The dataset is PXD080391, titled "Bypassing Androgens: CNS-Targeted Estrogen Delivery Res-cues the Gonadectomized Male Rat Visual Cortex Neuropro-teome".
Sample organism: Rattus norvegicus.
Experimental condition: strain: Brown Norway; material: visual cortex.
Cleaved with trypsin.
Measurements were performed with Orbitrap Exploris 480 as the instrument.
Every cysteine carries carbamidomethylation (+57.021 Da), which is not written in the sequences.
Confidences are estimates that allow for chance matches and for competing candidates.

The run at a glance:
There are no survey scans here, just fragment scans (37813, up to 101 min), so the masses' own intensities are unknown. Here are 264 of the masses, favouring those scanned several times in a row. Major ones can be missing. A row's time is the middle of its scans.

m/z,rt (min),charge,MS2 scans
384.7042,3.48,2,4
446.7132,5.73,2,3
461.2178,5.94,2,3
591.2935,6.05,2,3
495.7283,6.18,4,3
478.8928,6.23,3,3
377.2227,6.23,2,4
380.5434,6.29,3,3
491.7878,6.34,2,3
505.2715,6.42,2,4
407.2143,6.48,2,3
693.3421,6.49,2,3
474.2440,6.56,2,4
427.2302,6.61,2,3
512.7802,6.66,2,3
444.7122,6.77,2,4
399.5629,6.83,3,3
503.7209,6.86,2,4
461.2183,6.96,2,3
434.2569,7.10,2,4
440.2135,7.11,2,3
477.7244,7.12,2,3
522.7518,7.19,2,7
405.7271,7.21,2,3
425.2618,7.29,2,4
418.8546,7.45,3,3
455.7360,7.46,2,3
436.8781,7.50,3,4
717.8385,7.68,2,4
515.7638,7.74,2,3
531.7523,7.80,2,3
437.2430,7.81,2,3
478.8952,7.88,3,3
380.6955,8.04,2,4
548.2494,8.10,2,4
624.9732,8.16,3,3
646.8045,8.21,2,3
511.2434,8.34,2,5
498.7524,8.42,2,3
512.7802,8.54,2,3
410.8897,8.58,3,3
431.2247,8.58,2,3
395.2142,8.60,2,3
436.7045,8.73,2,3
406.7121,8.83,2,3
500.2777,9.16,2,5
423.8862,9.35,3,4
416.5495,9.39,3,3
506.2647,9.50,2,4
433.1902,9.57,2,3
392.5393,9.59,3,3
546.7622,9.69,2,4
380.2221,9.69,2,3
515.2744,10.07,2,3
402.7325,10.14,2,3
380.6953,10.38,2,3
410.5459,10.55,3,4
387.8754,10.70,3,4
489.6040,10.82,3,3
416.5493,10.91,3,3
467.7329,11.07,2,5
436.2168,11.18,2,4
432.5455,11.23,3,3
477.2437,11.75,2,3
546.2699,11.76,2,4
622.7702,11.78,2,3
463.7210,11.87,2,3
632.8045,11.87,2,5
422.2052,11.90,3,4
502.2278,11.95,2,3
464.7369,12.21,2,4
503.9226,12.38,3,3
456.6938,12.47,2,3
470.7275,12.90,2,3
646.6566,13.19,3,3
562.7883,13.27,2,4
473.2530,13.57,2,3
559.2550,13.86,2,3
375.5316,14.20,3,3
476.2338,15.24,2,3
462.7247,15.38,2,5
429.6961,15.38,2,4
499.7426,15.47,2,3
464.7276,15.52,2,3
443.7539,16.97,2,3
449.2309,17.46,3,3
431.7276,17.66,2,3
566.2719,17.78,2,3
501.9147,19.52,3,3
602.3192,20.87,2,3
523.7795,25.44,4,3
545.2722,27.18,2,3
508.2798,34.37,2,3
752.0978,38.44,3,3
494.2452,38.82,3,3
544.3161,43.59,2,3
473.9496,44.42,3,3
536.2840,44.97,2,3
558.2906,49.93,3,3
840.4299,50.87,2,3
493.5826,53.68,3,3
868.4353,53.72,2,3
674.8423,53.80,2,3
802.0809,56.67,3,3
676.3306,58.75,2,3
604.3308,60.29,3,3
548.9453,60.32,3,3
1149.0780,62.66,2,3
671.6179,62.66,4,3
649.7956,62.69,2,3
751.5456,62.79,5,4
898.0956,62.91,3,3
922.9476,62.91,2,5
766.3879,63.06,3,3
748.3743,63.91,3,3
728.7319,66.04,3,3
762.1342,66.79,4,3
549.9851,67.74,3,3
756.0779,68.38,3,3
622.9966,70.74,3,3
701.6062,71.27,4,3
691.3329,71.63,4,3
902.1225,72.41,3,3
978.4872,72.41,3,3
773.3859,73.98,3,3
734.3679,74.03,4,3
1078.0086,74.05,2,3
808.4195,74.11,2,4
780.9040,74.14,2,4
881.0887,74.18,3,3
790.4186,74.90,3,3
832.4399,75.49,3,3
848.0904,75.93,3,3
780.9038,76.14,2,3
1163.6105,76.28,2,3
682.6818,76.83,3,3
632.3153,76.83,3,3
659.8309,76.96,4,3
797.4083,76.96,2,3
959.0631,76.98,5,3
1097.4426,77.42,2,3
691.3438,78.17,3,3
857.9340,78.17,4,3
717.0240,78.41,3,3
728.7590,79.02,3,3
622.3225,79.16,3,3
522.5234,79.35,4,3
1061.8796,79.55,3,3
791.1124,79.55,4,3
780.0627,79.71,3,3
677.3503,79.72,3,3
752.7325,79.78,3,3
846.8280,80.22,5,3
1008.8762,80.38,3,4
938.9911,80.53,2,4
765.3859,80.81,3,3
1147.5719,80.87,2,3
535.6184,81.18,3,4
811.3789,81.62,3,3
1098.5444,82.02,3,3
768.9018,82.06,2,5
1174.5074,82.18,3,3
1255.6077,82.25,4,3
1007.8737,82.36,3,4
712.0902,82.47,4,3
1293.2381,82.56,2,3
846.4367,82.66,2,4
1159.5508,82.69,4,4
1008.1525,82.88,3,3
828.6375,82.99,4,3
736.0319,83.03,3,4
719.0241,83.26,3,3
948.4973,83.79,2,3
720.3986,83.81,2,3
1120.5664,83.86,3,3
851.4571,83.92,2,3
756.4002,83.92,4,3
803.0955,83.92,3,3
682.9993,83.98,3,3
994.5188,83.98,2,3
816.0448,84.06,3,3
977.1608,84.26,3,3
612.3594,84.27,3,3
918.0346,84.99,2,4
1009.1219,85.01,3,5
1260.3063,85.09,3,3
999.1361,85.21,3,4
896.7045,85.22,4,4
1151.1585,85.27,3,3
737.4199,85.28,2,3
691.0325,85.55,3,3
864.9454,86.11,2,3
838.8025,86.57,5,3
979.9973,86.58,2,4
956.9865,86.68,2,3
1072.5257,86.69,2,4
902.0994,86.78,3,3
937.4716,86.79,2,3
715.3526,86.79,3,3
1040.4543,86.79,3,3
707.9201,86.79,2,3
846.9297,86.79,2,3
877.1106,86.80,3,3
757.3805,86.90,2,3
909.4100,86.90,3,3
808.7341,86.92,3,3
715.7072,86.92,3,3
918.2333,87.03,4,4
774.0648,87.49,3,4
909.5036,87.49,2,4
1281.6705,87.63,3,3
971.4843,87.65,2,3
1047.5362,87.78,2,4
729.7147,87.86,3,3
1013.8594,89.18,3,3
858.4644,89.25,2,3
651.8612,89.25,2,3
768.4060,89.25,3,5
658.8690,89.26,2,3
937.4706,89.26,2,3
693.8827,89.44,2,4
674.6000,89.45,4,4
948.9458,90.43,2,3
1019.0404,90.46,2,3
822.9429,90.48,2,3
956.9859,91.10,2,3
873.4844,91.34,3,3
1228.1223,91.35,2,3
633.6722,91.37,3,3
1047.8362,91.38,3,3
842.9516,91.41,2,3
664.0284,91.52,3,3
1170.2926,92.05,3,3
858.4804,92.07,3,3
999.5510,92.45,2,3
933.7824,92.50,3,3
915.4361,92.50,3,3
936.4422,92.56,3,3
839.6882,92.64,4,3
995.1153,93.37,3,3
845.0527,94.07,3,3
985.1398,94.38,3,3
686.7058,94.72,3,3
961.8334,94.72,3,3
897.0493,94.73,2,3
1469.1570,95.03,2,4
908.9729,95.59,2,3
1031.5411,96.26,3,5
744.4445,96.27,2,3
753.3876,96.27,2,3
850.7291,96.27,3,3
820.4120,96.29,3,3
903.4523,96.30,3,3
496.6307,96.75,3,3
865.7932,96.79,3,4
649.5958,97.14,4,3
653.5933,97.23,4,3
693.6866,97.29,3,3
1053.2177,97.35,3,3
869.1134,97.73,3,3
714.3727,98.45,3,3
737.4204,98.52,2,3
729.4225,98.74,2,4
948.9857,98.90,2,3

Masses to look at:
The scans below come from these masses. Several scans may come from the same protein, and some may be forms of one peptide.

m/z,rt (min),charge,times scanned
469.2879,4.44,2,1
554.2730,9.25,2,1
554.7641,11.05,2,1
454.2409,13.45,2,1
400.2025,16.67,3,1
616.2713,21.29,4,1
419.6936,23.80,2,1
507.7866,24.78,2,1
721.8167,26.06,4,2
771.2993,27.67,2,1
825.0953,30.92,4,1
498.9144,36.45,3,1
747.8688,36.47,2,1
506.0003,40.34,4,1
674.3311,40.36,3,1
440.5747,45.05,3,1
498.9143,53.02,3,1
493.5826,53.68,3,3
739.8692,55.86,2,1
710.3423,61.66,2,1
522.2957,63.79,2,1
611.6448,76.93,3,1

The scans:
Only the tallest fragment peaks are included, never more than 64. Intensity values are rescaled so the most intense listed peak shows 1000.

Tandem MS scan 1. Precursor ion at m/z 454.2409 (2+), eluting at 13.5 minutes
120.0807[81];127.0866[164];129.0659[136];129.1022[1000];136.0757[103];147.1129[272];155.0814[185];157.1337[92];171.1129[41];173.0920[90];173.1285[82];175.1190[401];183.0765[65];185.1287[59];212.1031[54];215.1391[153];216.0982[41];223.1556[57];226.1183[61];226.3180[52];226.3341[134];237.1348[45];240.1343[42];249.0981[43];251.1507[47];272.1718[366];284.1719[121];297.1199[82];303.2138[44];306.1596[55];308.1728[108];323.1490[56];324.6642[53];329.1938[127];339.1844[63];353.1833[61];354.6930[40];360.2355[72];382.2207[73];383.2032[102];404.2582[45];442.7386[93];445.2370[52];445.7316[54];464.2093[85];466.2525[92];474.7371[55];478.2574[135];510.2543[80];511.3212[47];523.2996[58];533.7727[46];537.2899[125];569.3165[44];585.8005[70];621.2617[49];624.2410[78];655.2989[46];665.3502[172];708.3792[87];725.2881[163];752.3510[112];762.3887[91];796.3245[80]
Peptide call: EIQAHGPR, 99%
Protein: Spectrin, beta, non-erythrocytic 4 (Sptbn4, A0A0G2K677)
Explained peaks: 175.1190 [y1], 272.1718 [y2], 329.1938 [y3], 466.2525 [y4], 537.2899 [y5], 665.3502 [y6], 324.6642 [y6-NH3++], 353.1833 [b3-H2O], 215.1391 [a2], 445.2370 [parent-H2O++], 445.7316 [parent-NH3++]
Looks chimeric with: LATCSSDR, charge 2, m/z 455.21; its peaks: 185.1287 [b2], 464.2093 [y4], 624.2410 [y5], 725.2881 [y6], 796.3245 [y7]

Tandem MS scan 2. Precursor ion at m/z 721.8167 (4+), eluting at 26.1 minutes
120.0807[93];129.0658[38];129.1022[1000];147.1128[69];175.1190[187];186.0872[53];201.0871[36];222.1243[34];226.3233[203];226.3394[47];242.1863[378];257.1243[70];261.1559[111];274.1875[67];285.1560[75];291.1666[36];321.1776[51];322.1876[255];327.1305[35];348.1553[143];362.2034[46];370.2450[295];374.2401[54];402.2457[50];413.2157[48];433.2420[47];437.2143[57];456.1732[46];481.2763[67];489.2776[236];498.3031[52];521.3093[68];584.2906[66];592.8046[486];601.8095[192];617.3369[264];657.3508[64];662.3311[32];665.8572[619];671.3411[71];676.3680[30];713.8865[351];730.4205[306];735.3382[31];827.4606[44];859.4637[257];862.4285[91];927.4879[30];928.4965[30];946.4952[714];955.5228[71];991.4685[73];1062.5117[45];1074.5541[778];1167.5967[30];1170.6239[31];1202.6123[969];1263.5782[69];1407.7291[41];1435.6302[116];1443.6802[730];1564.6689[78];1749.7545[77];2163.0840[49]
Peptide call: TKNDFEQGSQGQEGDSNAEGEDKAAGSK, 90%
Protein: SPARC-like protein 1 (Sparcl1, P24054)
Explained peaks: 147.1128 [y1], 291.1666 [y3], 362.2034 [y4], 433.2420 [y5], 676.3680 [y7], 862.4285 [y9], 991.4685 [y10], 1062.5117 [y11], 1263.5782 [y13], 1435.6302 [y15], 1564.6689 [y16], 1749.7545 [y18], 735.3382 [b6], 129.1022 [y1-H2O], 120.0807 [immonium F]
Looks chimeric with: LKQQSELQSQVR, charge 2, m/z 722.40; its peaks: 175.1190 [y1], 242.1863 [b2], 274.1875 [y2], 370.2450 [b3], 402.2457 [y3], 489.2776 [y4], 498.3031 [b4], 617.3369 [y5], 730.4205 [y6], 827.4606 [b7], 859.4637 [y7], 946.4952 [y8], 955.5228 [b8], 1074.5541 [y9], 1202.6123 [y10]

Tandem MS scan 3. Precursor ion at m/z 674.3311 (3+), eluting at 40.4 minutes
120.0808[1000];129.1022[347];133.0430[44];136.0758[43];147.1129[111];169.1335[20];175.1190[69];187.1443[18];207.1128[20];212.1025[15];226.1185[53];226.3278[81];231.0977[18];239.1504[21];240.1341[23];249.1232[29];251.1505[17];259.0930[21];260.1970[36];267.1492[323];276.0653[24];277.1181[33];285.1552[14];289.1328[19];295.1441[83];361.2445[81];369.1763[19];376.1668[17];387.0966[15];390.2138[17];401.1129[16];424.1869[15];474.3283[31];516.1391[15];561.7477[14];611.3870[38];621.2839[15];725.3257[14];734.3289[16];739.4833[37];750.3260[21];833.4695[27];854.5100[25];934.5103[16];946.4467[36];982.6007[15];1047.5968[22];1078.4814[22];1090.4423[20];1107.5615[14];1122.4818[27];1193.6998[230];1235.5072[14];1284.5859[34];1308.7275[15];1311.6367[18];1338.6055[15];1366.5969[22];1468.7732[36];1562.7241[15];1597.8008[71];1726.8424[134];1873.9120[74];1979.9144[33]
Peptide call: FFEECDPNKDKHITLK, 99%
Protein: SPARC-like protein 1 (Sparcl1, P24054)
Explained peaks: 147.1129 [y1], 260.1970 [y2], 361.2445 [y3], 474.3283 [y4], 611.3870 [y5], 739.4833 [y6], 854.5100 [y7], 982.6007 [y8], 1193.6998 [y10], 1308.7275 [y11], 1597.8008 [y13], 1726.8424 [y14], 1873.9120 [y15], 295.1441 [b2], 424.1869 [b3], 129.1022 [y1-H2O], 267.1492 [a2], 212.1025 [internal PN], 231.0977 [internal EE-CO], 249.1232 [internal FE-CO], 251.1505 [internal HI], 259.0930 [internal EE], 276.0653 [internal CD], 277.1181 [internal FE], 120.0808 [immonium F], 133.0430 [immonium C(cam)]

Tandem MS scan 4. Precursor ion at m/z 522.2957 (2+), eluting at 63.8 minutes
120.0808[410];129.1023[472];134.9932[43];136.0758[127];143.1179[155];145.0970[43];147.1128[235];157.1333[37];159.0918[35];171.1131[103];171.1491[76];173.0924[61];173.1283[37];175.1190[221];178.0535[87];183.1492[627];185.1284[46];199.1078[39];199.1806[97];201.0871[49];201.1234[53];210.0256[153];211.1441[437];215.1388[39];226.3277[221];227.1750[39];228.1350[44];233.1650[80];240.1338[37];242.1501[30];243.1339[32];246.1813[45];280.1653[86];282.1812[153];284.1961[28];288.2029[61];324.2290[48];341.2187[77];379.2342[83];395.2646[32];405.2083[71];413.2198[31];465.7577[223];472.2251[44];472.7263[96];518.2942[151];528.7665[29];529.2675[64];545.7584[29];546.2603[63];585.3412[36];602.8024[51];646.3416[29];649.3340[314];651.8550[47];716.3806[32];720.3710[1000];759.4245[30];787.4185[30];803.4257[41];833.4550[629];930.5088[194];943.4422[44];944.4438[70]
Peptide call: LPLAMLTER, 90%
Protein: Spectrin, beta, non-erythrocytic 4 (Sptbn4, A0A0G2K677)
Explained peaks: 175.1190 [y1], 405.2083 [y3], 518.2942 [y4], 649.3340 [y5], 720.3710 [y6], 833.4550 [y7], 930.5088 [y8], 465.7577 [y8++], 211.1441 [b2], 324.2290 [b3], 395.2646 [b4], 183.1492 [a2], 157.1333 [internal LA-CO], 185.1284 [internal LA], 215.1388 [internal LT], 282.1812 [internal PLA], 413.2198 [internal PLAM]

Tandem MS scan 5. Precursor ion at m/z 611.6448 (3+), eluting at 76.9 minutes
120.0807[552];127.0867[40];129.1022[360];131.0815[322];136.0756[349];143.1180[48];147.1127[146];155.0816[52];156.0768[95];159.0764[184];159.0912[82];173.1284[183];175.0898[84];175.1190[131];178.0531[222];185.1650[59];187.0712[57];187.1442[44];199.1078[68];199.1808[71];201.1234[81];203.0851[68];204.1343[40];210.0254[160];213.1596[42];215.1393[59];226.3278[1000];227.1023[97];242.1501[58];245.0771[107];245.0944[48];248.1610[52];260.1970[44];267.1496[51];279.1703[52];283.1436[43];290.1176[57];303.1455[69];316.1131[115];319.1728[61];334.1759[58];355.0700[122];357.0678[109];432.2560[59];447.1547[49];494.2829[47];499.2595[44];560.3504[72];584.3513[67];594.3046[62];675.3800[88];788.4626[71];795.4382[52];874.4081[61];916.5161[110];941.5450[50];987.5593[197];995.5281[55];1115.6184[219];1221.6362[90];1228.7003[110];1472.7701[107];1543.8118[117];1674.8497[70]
Peptide call: SAMADEIQAQLDKLGSR, 99%
Protein: Spectrin, beta, non-erythrocytic 4 (Sptbn4, A0A0G2K677)
Explained peaks: 175.1190 [y1], 319.1728 [y3], 432.2560 [y4], 560.3504 [y5], 675.3800 [y6], 788.4626 [y7], 916.5161 [y8], 987.5593 [y9], 494.2829 [y9++], 1115.6184 [y10], 1228.7003 [y11], 1472.7701 [y13], 1543.8118 [y14], 1674.8497 [y15], 159.0764 [b2], 290.1176 [b3], 131.0815 [a2], 316.1131 [internal ADE], 447.1547 [internal MADE]

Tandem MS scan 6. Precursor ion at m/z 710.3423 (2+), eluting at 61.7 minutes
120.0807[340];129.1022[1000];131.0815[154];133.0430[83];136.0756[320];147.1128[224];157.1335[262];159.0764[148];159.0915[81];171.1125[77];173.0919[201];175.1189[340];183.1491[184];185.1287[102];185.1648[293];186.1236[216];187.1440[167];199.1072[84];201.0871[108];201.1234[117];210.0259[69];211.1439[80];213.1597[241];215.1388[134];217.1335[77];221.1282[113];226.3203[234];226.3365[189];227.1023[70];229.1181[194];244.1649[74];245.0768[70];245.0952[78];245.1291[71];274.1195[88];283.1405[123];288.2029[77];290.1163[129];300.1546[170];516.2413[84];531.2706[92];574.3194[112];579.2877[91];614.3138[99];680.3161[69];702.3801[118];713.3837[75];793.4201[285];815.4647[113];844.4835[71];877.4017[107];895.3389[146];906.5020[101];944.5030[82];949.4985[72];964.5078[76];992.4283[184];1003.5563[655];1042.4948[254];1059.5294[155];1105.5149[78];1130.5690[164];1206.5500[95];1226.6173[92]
Against scan 5, this peptide measures about 413.24 Da lighter. Recurring here: that scan's b2 and b3. Shifted by that mass: scan 5's y5 to 147.1128 (y1 here), y9 to 574.3194 (y5 here), y10 to 702.3801 (y6 here), y11 to 815.4647 (y7 here), y13 to 1059.5294 (y9 here).
Peptide call: SAMADEIQAQLDK, 99%
Protein: Spectrin, beta, non-erythrocytic 4 (Sptbn4, A0A0G2K677)
Explained peaks: 147.1128 [y1], 574.3194 [y5], 702.3801 [y6], 815.4647 [y7], 944.5030 [y8], 1059.5294 [y9], 1130.5690 [y10], 159.0764 [b2], 290.1163 [b3], 129.1022 [y1-H2O], 1042.4948 [y9-NH3], 131.0815 [a2]
Looks chimeric with: VLTLDTMNPCVR, charge 2, m/z 709.86; its peaks: 175.1189 [y1], 213.1597 [b2], 531.2706 [y4], 877.4017 [y7], 992.4283 [y8], 1105.5149 [y9]

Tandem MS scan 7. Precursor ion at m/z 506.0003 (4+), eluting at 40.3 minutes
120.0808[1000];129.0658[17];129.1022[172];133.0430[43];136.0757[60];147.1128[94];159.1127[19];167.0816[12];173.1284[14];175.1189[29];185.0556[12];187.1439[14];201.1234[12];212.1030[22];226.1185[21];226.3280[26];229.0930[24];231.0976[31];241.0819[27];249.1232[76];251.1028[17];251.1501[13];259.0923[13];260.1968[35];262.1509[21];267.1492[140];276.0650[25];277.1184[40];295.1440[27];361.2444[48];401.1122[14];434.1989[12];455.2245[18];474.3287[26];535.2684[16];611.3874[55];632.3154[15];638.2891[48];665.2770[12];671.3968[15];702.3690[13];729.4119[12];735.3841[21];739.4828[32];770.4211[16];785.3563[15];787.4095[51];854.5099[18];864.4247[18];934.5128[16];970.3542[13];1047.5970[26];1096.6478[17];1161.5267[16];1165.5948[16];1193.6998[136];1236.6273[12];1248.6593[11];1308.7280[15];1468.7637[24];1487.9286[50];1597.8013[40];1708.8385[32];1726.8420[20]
Same neutral mass as scan 3, in a different charge state and at about the same time. Recurring here: scan 3's y4, y5, y6, y7, y10, y11, y13 and y14.
Peptide call: FFEECDPNKDKHITLK, 99%
Protein: SPARC-like protein 1 (Sparcl1, P24054)
Explained peaks: 147.1128 [y1], 260.1968 [y2], 361.2444 [y3], 474.3287 [y4], 611.3874 [y5], 739.4828 [y6], 854.5099 [y7], 1096.6478 [y9], 1193.6998 [y10], 1308.7280 [y11], 1468.7637 [y12], 1597.8013 [y13], 1726.8420 [y14], 295.1440 [b2], 129.1022 [y1-H2O], 1708.8385 [y14-H2O], 267.1492 [a2], 212.1030 [internal PN], 231.0976 [internal EE-CO], 241.0819 [internal EE-H2O], 249.1232 [internal FE-CO], 251.1501 [internal HI], 259.0923 [internal EE], 276.0650 [internal CD], 277.1184 [internal FE], 455.2245 [internal DPNK], 120.0808 [immonium F], 133.0430 [immonium C(cam)]

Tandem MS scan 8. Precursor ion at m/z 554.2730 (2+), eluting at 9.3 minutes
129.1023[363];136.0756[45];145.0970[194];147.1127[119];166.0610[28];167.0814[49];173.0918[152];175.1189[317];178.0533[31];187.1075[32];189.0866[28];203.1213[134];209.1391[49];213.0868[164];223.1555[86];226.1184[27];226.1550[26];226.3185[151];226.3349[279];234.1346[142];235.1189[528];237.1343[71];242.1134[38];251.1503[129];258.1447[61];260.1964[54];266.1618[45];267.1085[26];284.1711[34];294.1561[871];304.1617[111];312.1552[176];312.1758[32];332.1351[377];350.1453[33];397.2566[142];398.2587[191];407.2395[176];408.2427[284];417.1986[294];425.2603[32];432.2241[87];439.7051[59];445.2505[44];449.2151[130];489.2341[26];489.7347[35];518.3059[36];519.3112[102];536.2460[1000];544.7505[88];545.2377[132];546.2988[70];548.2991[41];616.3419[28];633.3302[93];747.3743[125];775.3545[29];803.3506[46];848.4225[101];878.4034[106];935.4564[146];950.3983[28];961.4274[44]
Peptide call: TASTNSTAQAR, 90%
Protein: Guanine nucleotide-binding protein subunit gamma (Gng12, A0A8I6GAY3)
Explained peaks: 175.1189 [y1], 445.2505 [y4], 546.2988 [y5], 633.3302 [y6], 747.3743 [y7], 848.4225 [y8], 935.4564 [y9], 173.0918 [b2], 242.1134 [b3-H2O], 145.0970 [a2]

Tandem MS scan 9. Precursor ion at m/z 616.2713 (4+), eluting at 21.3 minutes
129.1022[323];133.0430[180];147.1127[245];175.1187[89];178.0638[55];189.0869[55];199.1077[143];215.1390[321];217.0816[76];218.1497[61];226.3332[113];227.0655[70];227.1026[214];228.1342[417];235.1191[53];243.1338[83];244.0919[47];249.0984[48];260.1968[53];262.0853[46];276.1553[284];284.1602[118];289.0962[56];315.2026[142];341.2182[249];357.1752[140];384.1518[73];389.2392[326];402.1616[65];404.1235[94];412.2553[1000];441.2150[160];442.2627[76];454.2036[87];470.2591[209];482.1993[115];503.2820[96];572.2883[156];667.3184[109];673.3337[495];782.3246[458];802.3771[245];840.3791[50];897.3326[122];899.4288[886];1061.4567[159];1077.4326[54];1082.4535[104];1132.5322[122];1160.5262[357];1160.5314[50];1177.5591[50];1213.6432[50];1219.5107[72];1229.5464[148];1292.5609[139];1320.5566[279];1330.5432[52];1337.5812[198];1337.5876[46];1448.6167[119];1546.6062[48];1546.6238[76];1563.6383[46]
Peptide call: TDQHGKPHCVCQDPETCPPAK, 99%
Protein: SPARC-like protein 1 (Sparcl1, P24054)
Explained peaks: 147.1127 [y1], 218.1497 [y2], 315.2026 [y3], 412.2553 [y4], 572.2883 [y5], 673.3337 [y6], 802.3771 [y7], 899.4288 [y8], 217.0816 [b2], 482.1993 [b4], 667.3184 [b6], 1061.4567 [b9], 1160.5262 [b10], 1320.5566 [b11], 1448.6167 [b12], 1563.6383 [b13], 782.3246 [b13++], 129.1022 [y1-H2O], 441.2150 [y8-H2O++], 1546.6238 [b13-NH3], 189.0869 [a2], 454.2036 [a4], 1132.5322 [a10], 1292.5609 [a11], 199.1077 [internal PE-CO], 227.1026 [internal PE], 235.1191 [internal PH], 244.0919 [internal DQ], 262.0853 [internal TC], 289.0962 [internal CQ], 404.1235 [internal CQD], 133.0430 [immonium C(cam)]

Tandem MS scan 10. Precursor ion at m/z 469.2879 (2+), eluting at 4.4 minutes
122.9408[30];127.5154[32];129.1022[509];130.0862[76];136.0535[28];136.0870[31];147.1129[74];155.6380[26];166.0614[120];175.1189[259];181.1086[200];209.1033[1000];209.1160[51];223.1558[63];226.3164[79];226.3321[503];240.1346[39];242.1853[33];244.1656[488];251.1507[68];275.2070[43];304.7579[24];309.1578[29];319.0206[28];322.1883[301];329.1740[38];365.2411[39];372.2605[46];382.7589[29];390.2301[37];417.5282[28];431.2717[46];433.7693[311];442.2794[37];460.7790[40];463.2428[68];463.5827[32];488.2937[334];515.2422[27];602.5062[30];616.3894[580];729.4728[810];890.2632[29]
Peptide call: AHRIGQKK, 45%; alternatively AHIRGQKK, 5%
These differ by one swap of neighbours.
Protein: Chromodomain helicase DNA binding protein 2 (Chd2, A0A0G2KA92), if the peptide is right
Explained peaks under the best match: 147.1129 [y1], 275.2070 [y2], 729.4728 [y6], 365.2411 [y6++], 433.7693 [y7++], 209.1033 [b2], 129.1022 [y1-H2O], 130.0862 [y1-NH3], 442.2794 [y4-H2O], 181.1086 [a2], 460.7790 [parent-NH3++]

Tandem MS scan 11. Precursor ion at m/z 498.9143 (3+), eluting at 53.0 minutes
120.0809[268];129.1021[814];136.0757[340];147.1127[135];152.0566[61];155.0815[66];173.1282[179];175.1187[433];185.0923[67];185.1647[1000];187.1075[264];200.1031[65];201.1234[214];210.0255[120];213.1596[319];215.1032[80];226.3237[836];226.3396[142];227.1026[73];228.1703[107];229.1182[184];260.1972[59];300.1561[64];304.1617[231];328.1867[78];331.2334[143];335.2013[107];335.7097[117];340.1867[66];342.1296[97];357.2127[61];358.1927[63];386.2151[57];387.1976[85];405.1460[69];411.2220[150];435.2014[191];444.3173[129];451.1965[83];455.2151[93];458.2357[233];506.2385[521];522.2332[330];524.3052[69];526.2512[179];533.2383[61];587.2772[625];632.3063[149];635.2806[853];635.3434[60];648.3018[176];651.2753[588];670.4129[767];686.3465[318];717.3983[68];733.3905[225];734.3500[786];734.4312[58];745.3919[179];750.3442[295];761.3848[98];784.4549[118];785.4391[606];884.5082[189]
Peptide call: VKEGM[Oxidation]SIVEAMER, 85%; alternatively VKEGMSIVEAM[Oxidation]ER, 10%
Same sequence; the site is what is uncertain.
Protein: Peptidyl-prolyl cis-trans isomerase A (Ppia, P10111)
Explained peaks under the best match: 175.1187 [y1], 304.1617 [y2], 435.2014 [y3], 506.2385 [y4], 635.2806 [y5], 734.3500 [y6], 228.1703 [b2], 357.2127 [b3], 648.3018 [b6], 761.3848 [b7], 340.1867 [b3-NH3], 733.3905 [a7], 300.1561 [internal VEA]
Looks chimeric with: IVDPEIALK, charge 2, m/z 499.30; its peaks: 147.1127 [y1], 213.1596 [b2], 260.1972 [y2], 328.1867 [b3], 331.2334 [y3], 444.3173 [y4], 670.4129 [y6], 785.4391 [y7], 884.5082 [y8]

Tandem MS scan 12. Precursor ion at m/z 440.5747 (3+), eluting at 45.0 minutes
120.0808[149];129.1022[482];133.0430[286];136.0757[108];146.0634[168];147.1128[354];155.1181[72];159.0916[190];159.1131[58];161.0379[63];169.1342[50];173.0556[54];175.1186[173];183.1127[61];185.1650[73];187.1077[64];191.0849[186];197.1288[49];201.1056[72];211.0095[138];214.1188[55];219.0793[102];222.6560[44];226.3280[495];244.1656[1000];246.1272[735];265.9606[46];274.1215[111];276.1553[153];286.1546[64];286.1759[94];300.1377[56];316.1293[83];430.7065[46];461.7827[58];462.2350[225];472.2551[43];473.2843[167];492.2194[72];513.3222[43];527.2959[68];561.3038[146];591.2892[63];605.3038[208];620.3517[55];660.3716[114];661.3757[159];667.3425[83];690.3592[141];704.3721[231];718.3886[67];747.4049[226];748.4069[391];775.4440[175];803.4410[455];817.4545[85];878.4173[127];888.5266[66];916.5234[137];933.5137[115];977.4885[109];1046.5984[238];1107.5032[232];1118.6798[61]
Peptide call: CLLIGFEAAGLR, 45%
Protein: Neurogranin (Nrgn, A6KRK6), if the peptide is right
Explained peaks: 175.1186 [y1], 933.5137 [y9], 1046.5984 [y10], 274.1215 [b2], 704.3721 [b6], 133.0430 [a1], 246.1272 [a2], 120.0808 [immonium F]
Looks chimeric with: MSVVWEK, charge 2, m/z 439.73; its peaks: 147.1128 [y1], 219.0793 [b2], 276.1553 [y2], 462.2350 [y3], 561.3038 [y4], 660.3716 [y5], 747.4049 [y6]

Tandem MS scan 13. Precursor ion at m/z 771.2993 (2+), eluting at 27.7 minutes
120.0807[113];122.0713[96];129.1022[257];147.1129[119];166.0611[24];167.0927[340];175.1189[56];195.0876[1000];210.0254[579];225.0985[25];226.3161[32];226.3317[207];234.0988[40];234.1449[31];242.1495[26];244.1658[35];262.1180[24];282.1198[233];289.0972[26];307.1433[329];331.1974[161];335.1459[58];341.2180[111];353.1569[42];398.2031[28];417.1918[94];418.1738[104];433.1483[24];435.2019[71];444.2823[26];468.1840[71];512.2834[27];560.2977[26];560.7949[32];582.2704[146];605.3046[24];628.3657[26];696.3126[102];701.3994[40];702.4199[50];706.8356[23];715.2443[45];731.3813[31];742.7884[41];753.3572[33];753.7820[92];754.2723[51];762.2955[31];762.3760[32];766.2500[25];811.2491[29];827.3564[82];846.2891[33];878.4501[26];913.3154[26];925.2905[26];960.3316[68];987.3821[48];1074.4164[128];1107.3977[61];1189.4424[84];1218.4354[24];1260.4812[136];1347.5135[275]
Peptide call: GHSADSCMNFQCK, 99%
Protein: SPARC-like protein 1 (Sparcl1, P24054)
Explained peaks: 147.1129 [y1], 307.1433 [y2], 435.2019 [y3], 582.2704 [y4], 696.3126 [y5], 827.3564 [y6], 987.3821 [y7], 1074.4164 [y8], 1189.4424 [y9], 1260.4812 [y10], 1347.5135 [y11], 742.7884 [y12++], 195.0876 [b2], 282.1198 [b3], 353.1569 [b4], 468.1840 [b5], 715.2443 [b7], 846.2891 [b8], 960.3316 [b9], 1107.3977 [b10], 129.1022 [y1-H2O], 417.1918 [y3-H2O], 418.1738 [y3-NH3], 335.1459 [b4-H2O], 1218.4354 [b11-NH3], 167.0927 [a2], 762.2955 [parent-H2O++], 225.0985 [internal HS], 262.1180 [internal NF], 289.0972 [internal QC], 120.0807 [immonium F]

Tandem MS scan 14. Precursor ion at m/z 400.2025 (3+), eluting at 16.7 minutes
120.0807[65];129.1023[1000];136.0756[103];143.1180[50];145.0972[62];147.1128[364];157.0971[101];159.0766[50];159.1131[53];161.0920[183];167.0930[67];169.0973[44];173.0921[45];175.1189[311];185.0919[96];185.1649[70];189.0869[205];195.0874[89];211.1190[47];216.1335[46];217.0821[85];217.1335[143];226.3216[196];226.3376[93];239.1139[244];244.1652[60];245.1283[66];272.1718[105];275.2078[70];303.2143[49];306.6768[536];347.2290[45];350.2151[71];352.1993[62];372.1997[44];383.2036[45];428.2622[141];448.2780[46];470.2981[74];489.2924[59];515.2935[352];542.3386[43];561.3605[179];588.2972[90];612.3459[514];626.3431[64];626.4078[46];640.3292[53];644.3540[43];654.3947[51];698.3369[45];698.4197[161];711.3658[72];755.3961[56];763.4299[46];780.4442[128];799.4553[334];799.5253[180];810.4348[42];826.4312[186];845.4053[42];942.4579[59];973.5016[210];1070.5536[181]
Peptide call: ATSEVASDYKK, 90%
Protein: Spectrin, beta, non-erythrocytic 4 (Sptbn4, A0A0G2K677)
Explained peaks: 147.1128 [y1], 275.2078 [y2], 640.3292 [y5], 711.3658 [y6], 810.4348 [y7], 173.0921 [b2], 129.1023 [y1-H2O], 145.0972 [a2], 136.0756 [immonium Y]

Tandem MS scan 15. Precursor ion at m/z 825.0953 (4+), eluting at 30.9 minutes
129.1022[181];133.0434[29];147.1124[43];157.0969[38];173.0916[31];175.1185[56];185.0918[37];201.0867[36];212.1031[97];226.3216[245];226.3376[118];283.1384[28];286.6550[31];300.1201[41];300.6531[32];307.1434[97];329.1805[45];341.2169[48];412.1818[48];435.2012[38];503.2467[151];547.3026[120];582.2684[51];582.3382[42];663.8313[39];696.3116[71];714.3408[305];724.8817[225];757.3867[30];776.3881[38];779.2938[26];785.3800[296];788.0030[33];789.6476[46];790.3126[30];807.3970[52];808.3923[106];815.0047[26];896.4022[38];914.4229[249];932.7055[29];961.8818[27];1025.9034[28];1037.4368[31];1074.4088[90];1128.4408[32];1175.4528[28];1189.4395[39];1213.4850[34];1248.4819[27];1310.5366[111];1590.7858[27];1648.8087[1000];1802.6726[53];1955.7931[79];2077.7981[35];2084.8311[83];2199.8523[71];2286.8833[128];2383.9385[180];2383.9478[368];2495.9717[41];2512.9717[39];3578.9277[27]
Against scan 13, this peptide measures about 1755.77 Da heavier. The peaks in common include scan 13's y1, y2, y3, y4, y5, y8 and y9.
Peptide call: KAESSPNAEPSDEGNSRGHSADSCMNFQCK, 99%
Protein: SPARC-like protein 1 (Sparcl1, P24054)
Explained peaks: 147.1124 [y1], 307.1434 [y2], 435.2012 [y3], 582.2684 [y4], 696.3116 [y5], 1074.4088 [y8], 1189.4395 [y9], 1955.7931 [y17], 2084.8311 [y18], 2199.8523 [y19], 2286.8833 [y20], 2383.9478 [y21], 2512.9717 [y22], 329.1805 [b3], 503.2467 [b5], 300.6531 [b6++], 714.3408 [b7], 785.3800 [b8], 914.4229 [b9], 129.1022 [y1-H2O], 2495.9717 [y22-NH3], 1248.4819 [y22-NH3++], 896.4022 [b9-H2O], 757.3867 [a8], 157.0969 [internal SP-CO], 173.0916 [internal AE-CO], 185.0918 [internal SP], 201.0867 [internal AE], 212.1031 [internal PN], 283.1384 [internal PNA], 300.1201 [internal PSD], 412.1818 [internal PNAE], 133.0434 [immonium C(cam)]

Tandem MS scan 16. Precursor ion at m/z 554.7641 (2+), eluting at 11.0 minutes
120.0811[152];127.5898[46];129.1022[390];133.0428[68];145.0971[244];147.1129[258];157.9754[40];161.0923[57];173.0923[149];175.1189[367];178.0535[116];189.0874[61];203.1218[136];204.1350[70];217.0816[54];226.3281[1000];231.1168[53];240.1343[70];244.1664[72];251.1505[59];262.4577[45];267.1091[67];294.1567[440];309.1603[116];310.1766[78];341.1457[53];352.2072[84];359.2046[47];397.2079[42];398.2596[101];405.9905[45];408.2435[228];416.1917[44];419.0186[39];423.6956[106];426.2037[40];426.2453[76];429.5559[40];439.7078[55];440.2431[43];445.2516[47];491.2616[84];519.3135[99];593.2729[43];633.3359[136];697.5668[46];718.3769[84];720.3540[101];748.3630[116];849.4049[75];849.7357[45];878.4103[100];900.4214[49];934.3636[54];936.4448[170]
Relative to scan 8, the neutral mass is about 0.98 Da heavier. Shared peaks include scan 8's b2, y1, y4 and y6. Shifted by that mass: that scan's y7 to 748.3630, y8 to 849.4049, y9 to 936.4448.
Peptide call: TASTN[Deamidated]STAQAR, 99%
Protein: Guanine nucleotide-binding protein subunit gamma (Gng12, A0A8I6GAY3)
Explained peaks: 175.1189 [y1], 445.2516 [y4], 633.3359 [y6], 748.3630 [y7], 849.4049 [y8], 936.4448 [y9], 173.0923 [b2], 145.0971 [a2]

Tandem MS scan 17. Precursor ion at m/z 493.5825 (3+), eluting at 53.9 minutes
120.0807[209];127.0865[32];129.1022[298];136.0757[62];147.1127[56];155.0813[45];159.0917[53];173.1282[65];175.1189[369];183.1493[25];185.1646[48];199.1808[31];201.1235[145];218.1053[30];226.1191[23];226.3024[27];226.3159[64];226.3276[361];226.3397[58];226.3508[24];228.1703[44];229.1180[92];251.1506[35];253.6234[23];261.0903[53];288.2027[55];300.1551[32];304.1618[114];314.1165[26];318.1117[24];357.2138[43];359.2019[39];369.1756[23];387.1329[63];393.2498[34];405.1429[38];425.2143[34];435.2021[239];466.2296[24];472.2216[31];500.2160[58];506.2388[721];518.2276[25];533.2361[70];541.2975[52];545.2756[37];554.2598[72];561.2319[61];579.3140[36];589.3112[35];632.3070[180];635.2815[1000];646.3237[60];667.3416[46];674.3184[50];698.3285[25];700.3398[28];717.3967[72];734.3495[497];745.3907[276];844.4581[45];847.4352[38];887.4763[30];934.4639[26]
Compared with scan 11, the neutral mass is about 16.00 Da lighter. Recurring here: that scan's b2, b3, y1, y2, y3, y4, y5 and y6. Moved by the same mass: that scan's b6 to 632.3070, b7 to 745.3907.
Peptide call: VKEGMSIVEAMER, 99%
Protein: Peptidyl-prolyl cis-trans isomerase A (Ppia, P10111)
Explained peaks: 175.1189 [y1], 304.1618 [y2], 435.2021 [y3], 218.1053 [y3++], 506.2388 [y4], 253.6234 [y4++], 635.2815 [y5], 734.3495 [y6], 847.4352 [y7], 934.4639 [y8], 228.1703 [b2], 357.2138 [b3], 545.2756 [b5], 632.3070 [b6], 745.3907 [b7], 844.4581 [b8], 717.3967 [a7], 173.1282 [internal SI-CO], 201.1235 [internal SI], 229.1180 [internal VE], 261.0903 [internal ME], 300.1551 [internal VEA], 318.1117 [internal EGM], 405.1429 [internal EGMS]

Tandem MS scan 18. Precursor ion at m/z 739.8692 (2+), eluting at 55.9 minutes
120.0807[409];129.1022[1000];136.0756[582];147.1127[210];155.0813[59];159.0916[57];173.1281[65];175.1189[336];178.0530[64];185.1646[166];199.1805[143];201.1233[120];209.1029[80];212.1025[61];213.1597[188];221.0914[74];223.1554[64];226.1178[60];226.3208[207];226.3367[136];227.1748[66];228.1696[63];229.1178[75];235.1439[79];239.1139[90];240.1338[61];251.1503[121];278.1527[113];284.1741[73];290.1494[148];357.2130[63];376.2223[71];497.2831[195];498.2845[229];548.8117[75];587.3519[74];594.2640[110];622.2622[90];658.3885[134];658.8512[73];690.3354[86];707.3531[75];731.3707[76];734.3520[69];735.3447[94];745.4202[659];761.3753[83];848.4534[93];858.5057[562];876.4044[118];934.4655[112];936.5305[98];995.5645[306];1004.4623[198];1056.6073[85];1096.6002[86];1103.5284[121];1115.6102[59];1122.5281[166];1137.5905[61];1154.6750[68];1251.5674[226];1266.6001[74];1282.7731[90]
The same neutral mass as scan 17, at another charge, but 2 min later. Shared peaks include scan 17's b2, b3, y1, y6 and y8.
Peptide call: VKEGMSIVEAMER, 90%
Protein: Peptidyl-prolyl cis-trans isomerase A (Ppia, P10111)
Explained peaks: 175.1189 [y1], 734.3520 [y6], 934.4655 [y8], 1122.5281 [y10], 1251.5674 [y11], 690.3354 [y12++], 228.1696 [b2], 357.2130 [b3]

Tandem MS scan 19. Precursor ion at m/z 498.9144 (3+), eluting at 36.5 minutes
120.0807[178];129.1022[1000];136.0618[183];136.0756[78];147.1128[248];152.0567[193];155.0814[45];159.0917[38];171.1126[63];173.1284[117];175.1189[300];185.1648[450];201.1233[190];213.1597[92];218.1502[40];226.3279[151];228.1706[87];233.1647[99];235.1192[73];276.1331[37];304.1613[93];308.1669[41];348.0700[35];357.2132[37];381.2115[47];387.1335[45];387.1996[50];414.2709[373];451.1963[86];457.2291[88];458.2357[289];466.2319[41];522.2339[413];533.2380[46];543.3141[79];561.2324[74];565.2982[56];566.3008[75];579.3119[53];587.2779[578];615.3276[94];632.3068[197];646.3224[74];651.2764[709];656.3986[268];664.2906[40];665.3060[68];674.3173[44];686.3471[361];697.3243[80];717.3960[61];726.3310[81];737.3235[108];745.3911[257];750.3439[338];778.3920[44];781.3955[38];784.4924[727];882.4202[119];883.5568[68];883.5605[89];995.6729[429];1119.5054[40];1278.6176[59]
The same precursor as scan 11, but 17 min earlier. A modification may sit on another residue here, which would move the fragments between the two sites. Recurring here: scan 11's b2, b3, y1 and y2.
Peptide call: VKEGMSIVEAM[Oxidation]ER, 99%
Protein: Peptidyl-prolyl cis-trans isomerase A (Ppia, P10111)
Explained peaks: 175.1189 [y1], 304.1613 [y2], 451.1963 [y3], 522.2339 [y4], 651.2764 [y5], 750.3439 [y6], 228.1706 [b2], 357.2132 [b3], 632.3068 [b6], 745.3911 [b7], 387.1996 [y3-CH4SO], 458.2357 [y4-CH4SO], 587.2779 [y5-CH4SO], 686.3471 [y6-CH4SO], 717.3960 [a7]
Looks chimeric with: LVKLEPGLK, charge 2, m/z 498.83; its peaks: 147.1128 [y1], 213.1597 [b2], 414.2709 [y4], 543.3141 [y5], 656.3986 [y6], 784.4924 [y7], 883.5605 [y8]

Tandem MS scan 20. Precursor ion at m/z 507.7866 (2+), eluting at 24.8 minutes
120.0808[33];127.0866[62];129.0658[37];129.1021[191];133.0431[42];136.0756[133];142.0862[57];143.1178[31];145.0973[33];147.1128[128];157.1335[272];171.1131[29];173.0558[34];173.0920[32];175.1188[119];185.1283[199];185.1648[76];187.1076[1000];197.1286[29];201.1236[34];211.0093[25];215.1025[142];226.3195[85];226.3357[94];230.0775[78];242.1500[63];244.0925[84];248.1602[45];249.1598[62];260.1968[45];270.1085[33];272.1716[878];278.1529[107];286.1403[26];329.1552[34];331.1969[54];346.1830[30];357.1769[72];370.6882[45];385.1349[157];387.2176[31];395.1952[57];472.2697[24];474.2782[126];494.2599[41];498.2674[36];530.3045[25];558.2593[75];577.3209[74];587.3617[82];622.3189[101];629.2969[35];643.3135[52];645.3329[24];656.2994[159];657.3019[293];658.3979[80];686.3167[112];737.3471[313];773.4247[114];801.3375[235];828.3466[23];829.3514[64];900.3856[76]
Peptide call: AGLDAIGNRK, 90%
Protein: SPARC-like protein 1 (Sparcl1, P24054)
Explained peaks: 147.1128 [y1], 474.2782 [y4], 587.3617 [y5], 658.3979 [y6], 773.4247 [y7], 387.2176 [y7++], 472.2697 [y9++], 129.0658 [b2], 242.1500 [b3], 357.1769 [b4], 129.1021 [y1-H2O]

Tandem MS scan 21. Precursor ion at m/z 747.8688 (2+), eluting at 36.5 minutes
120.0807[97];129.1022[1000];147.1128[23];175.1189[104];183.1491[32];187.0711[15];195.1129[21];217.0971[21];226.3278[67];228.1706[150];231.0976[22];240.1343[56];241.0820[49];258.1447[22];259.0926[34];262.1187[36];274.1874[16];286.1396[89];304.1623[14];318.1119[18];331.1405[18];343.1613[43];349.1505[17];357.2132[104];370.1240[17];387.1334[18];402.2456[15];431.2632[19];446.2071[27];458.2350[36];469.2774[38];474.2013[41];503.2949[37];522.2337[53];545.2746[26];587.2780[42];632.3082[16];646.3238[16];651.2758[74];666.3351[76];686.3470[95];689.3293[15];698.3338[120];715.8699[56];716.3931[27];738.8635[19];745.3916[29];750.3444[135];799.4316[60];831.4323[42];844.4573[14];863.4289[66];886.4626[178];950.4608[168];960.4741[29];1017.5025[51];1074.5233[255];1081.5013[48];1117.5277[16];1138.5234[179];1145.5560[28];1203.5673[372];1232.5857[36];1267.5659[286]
Same neutral mass as scan 19, at another charge and at about the same time. Shared peaks include that scan's b3, b6, b7, y1, y2, y4, y5 and y6.
Peptide call: VKEGMSIVEAM[Oxidation]ER, 99%
Protein: Peptidyl-prolyl cis-trans isomerase A (Ppia, P10111)
Explained peaks: 175.1189 [y1], 304.1623 [y2], 522.2337 [y4], 651.2758 [y5], 750.3444 [y6], 863.4289 [y7], 950.4608 [y8], 1081.5013 [y9], 1138.5234 [y10], 1267.5659 [y11], 698.3338 [y12++], 228.1706 [b2], 357.2132 [b3], 545.2746 [b5], 632.3082 [b6], 745.3916 [b7], 844.4573 [b8], 458.2350 [y4-CH4SO], 587.2780 [y5-CH4SO], 686.3470 [y6-CH4SO], 799.4316 [y7-CH4SO], 886.4626 [y8-CH4SO], 1017.5025 [y9-CH4SO], 1203.5673 [y11-CH4SO], 666.3351 [y12-CH4SO++], 689.3293 [y12-H2O++], 715.8699 [parent-CH4SO++], 738.8635 [parent-H2O++], 318.1119 [internal EGM], 446.2071 [internal KEGM]
Looks chimeric with: FNSANEDNVTQVR, charge 2, m/z 747.35; its peaks: 262.1187 [b2], 274.1874 [y2], 349.1505 [b3], 402.2456 [y3], 503.2949 [y4], 831.4323 [y7], 960.4741 [y8], 1074.5233 [y9], 1145.5560 [y10], 1232.5857 [y11]

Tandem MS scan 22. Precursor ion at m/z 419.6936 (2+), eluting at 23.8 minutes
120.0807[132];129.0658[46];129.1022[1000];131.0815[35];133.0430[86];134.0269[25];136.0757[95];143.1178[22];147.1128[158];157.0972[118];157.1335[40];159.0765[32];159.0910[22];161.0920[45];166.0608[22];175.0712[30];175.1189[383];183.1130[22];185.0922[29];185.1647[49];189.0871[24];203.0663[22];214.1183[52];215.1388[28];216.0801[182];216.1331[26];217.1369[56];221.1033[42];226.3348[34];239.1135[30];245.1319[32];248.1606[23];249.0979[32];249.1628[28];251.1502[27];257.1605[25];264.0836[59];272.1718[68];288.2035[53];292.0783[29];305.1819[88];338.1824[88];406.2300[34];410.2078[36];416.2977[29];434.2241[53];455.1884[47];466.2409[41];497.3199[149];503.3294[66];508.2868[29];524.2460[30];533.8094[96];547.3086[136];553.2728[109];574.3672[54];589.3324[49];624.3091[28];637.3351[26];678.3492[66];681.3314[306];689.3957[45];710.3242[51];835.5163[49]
Peptide call: CMLEGTK, 90%
Protein: SPARC-like protein 1 (Sparcl1, P24054)
Explained peaks: 147.1128 [y1], 248.1606 [y2], 305.1819 [y3], 434.2241 [y4], 547.3086 [y5], 678.3492 [y6], 292.0783 [b2], 129.1022 [y1-H2O], 133.0430 [a1], 264.0836 [a2]
Looks chimeric with: HTTDLDASKIR, charge 3, m/z 419.56; its peaks: 175.1189 [y1], 239.1135 [b2], 288.2035 [y2], 416.2977 [y3], 455.1884 [b4], 503.3294 [y4], 574.3672 [y5], 689.3957 [y6]

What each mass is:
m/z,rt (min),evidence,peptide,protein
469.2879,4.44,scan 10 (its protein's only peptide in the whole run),AHRIGQKK (only a guess),"Chd2, if the peptide is right (rests on one peptide)"
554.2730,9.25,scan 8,TASTNSTAQAR,Gng12
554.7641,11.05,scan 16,TASTN[Deamidated]STAQAR,Gng12
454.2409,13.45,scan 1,EIQAHGPR,Sptbn4
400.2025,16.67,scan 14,ATSEVASDYKK,Sptbn4
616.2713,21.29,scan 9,TDQHGKPHCVCQDPETCPPAK,Sparcl1
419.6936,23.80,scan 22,CMLEGTK,Sparcl1
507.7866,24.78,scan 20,AGLDAIGNRK,Sparcl1
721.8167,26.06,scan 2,TKNDFEQGSQGQEGDSNAEGEDKAAGSK,Sparcl1
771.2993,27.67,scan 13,GHSADSCMNFQCK,Sparcl1
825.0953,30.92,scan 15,KAESSPNAEPSDEGNSRGHSADSCMNFQCK,Sparcl1
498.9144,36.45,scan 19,VKEGMSIVEAM[Oxidation]ER,Ppia
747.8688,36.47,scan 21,VKEGMSIVEAM[Oxidation]ER,Ppia
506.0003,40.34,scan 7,FFEECDPNKDKHITLK,Sparcl1
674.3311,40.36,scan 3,FFEECDPNKDKHITLK,Sparcl1
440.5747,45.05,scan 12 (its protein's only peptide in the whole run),CLLIGFEAAGLR (only a guess),"Nrgn, if the peptide is right (rests on one peptide)"
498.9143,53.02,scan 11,VKEGM[Oxidation]SIVEAMER (site uncertain),Ppia
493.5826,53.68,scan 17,VKEGMSIVEAMER,Ppia
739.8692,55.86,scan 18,VKEGMSIVEAMER,Ppia
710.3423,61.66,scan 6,SAMADEIQAQLDK,Sptbn4
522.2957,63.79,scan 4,LPLAMLTER,Sptbn4
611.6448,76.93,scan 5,SAMADEIQAQLDKLGSR,Sptbn4

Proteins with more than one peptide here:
- Scans 1, 4, 5, 6 and 14: 5 peptides of Spectrin, beta, non-erythrocytic 4 (Sptbn4, A0A0G2K677). These scans cover residues 1579-1587, 1607-1614, 2057-2073 and 2525-2535 of its 2609 residues.
- Scans 2, 3, 7, 9, 13, 15, 20 and 22: 7 peptides of SPARC-like protein 1 (Sparcl1, P24054). These scans cover residues 244-271, 286-295, 380-409, 416-436, 460-466 and 600-615 of its 634 residues.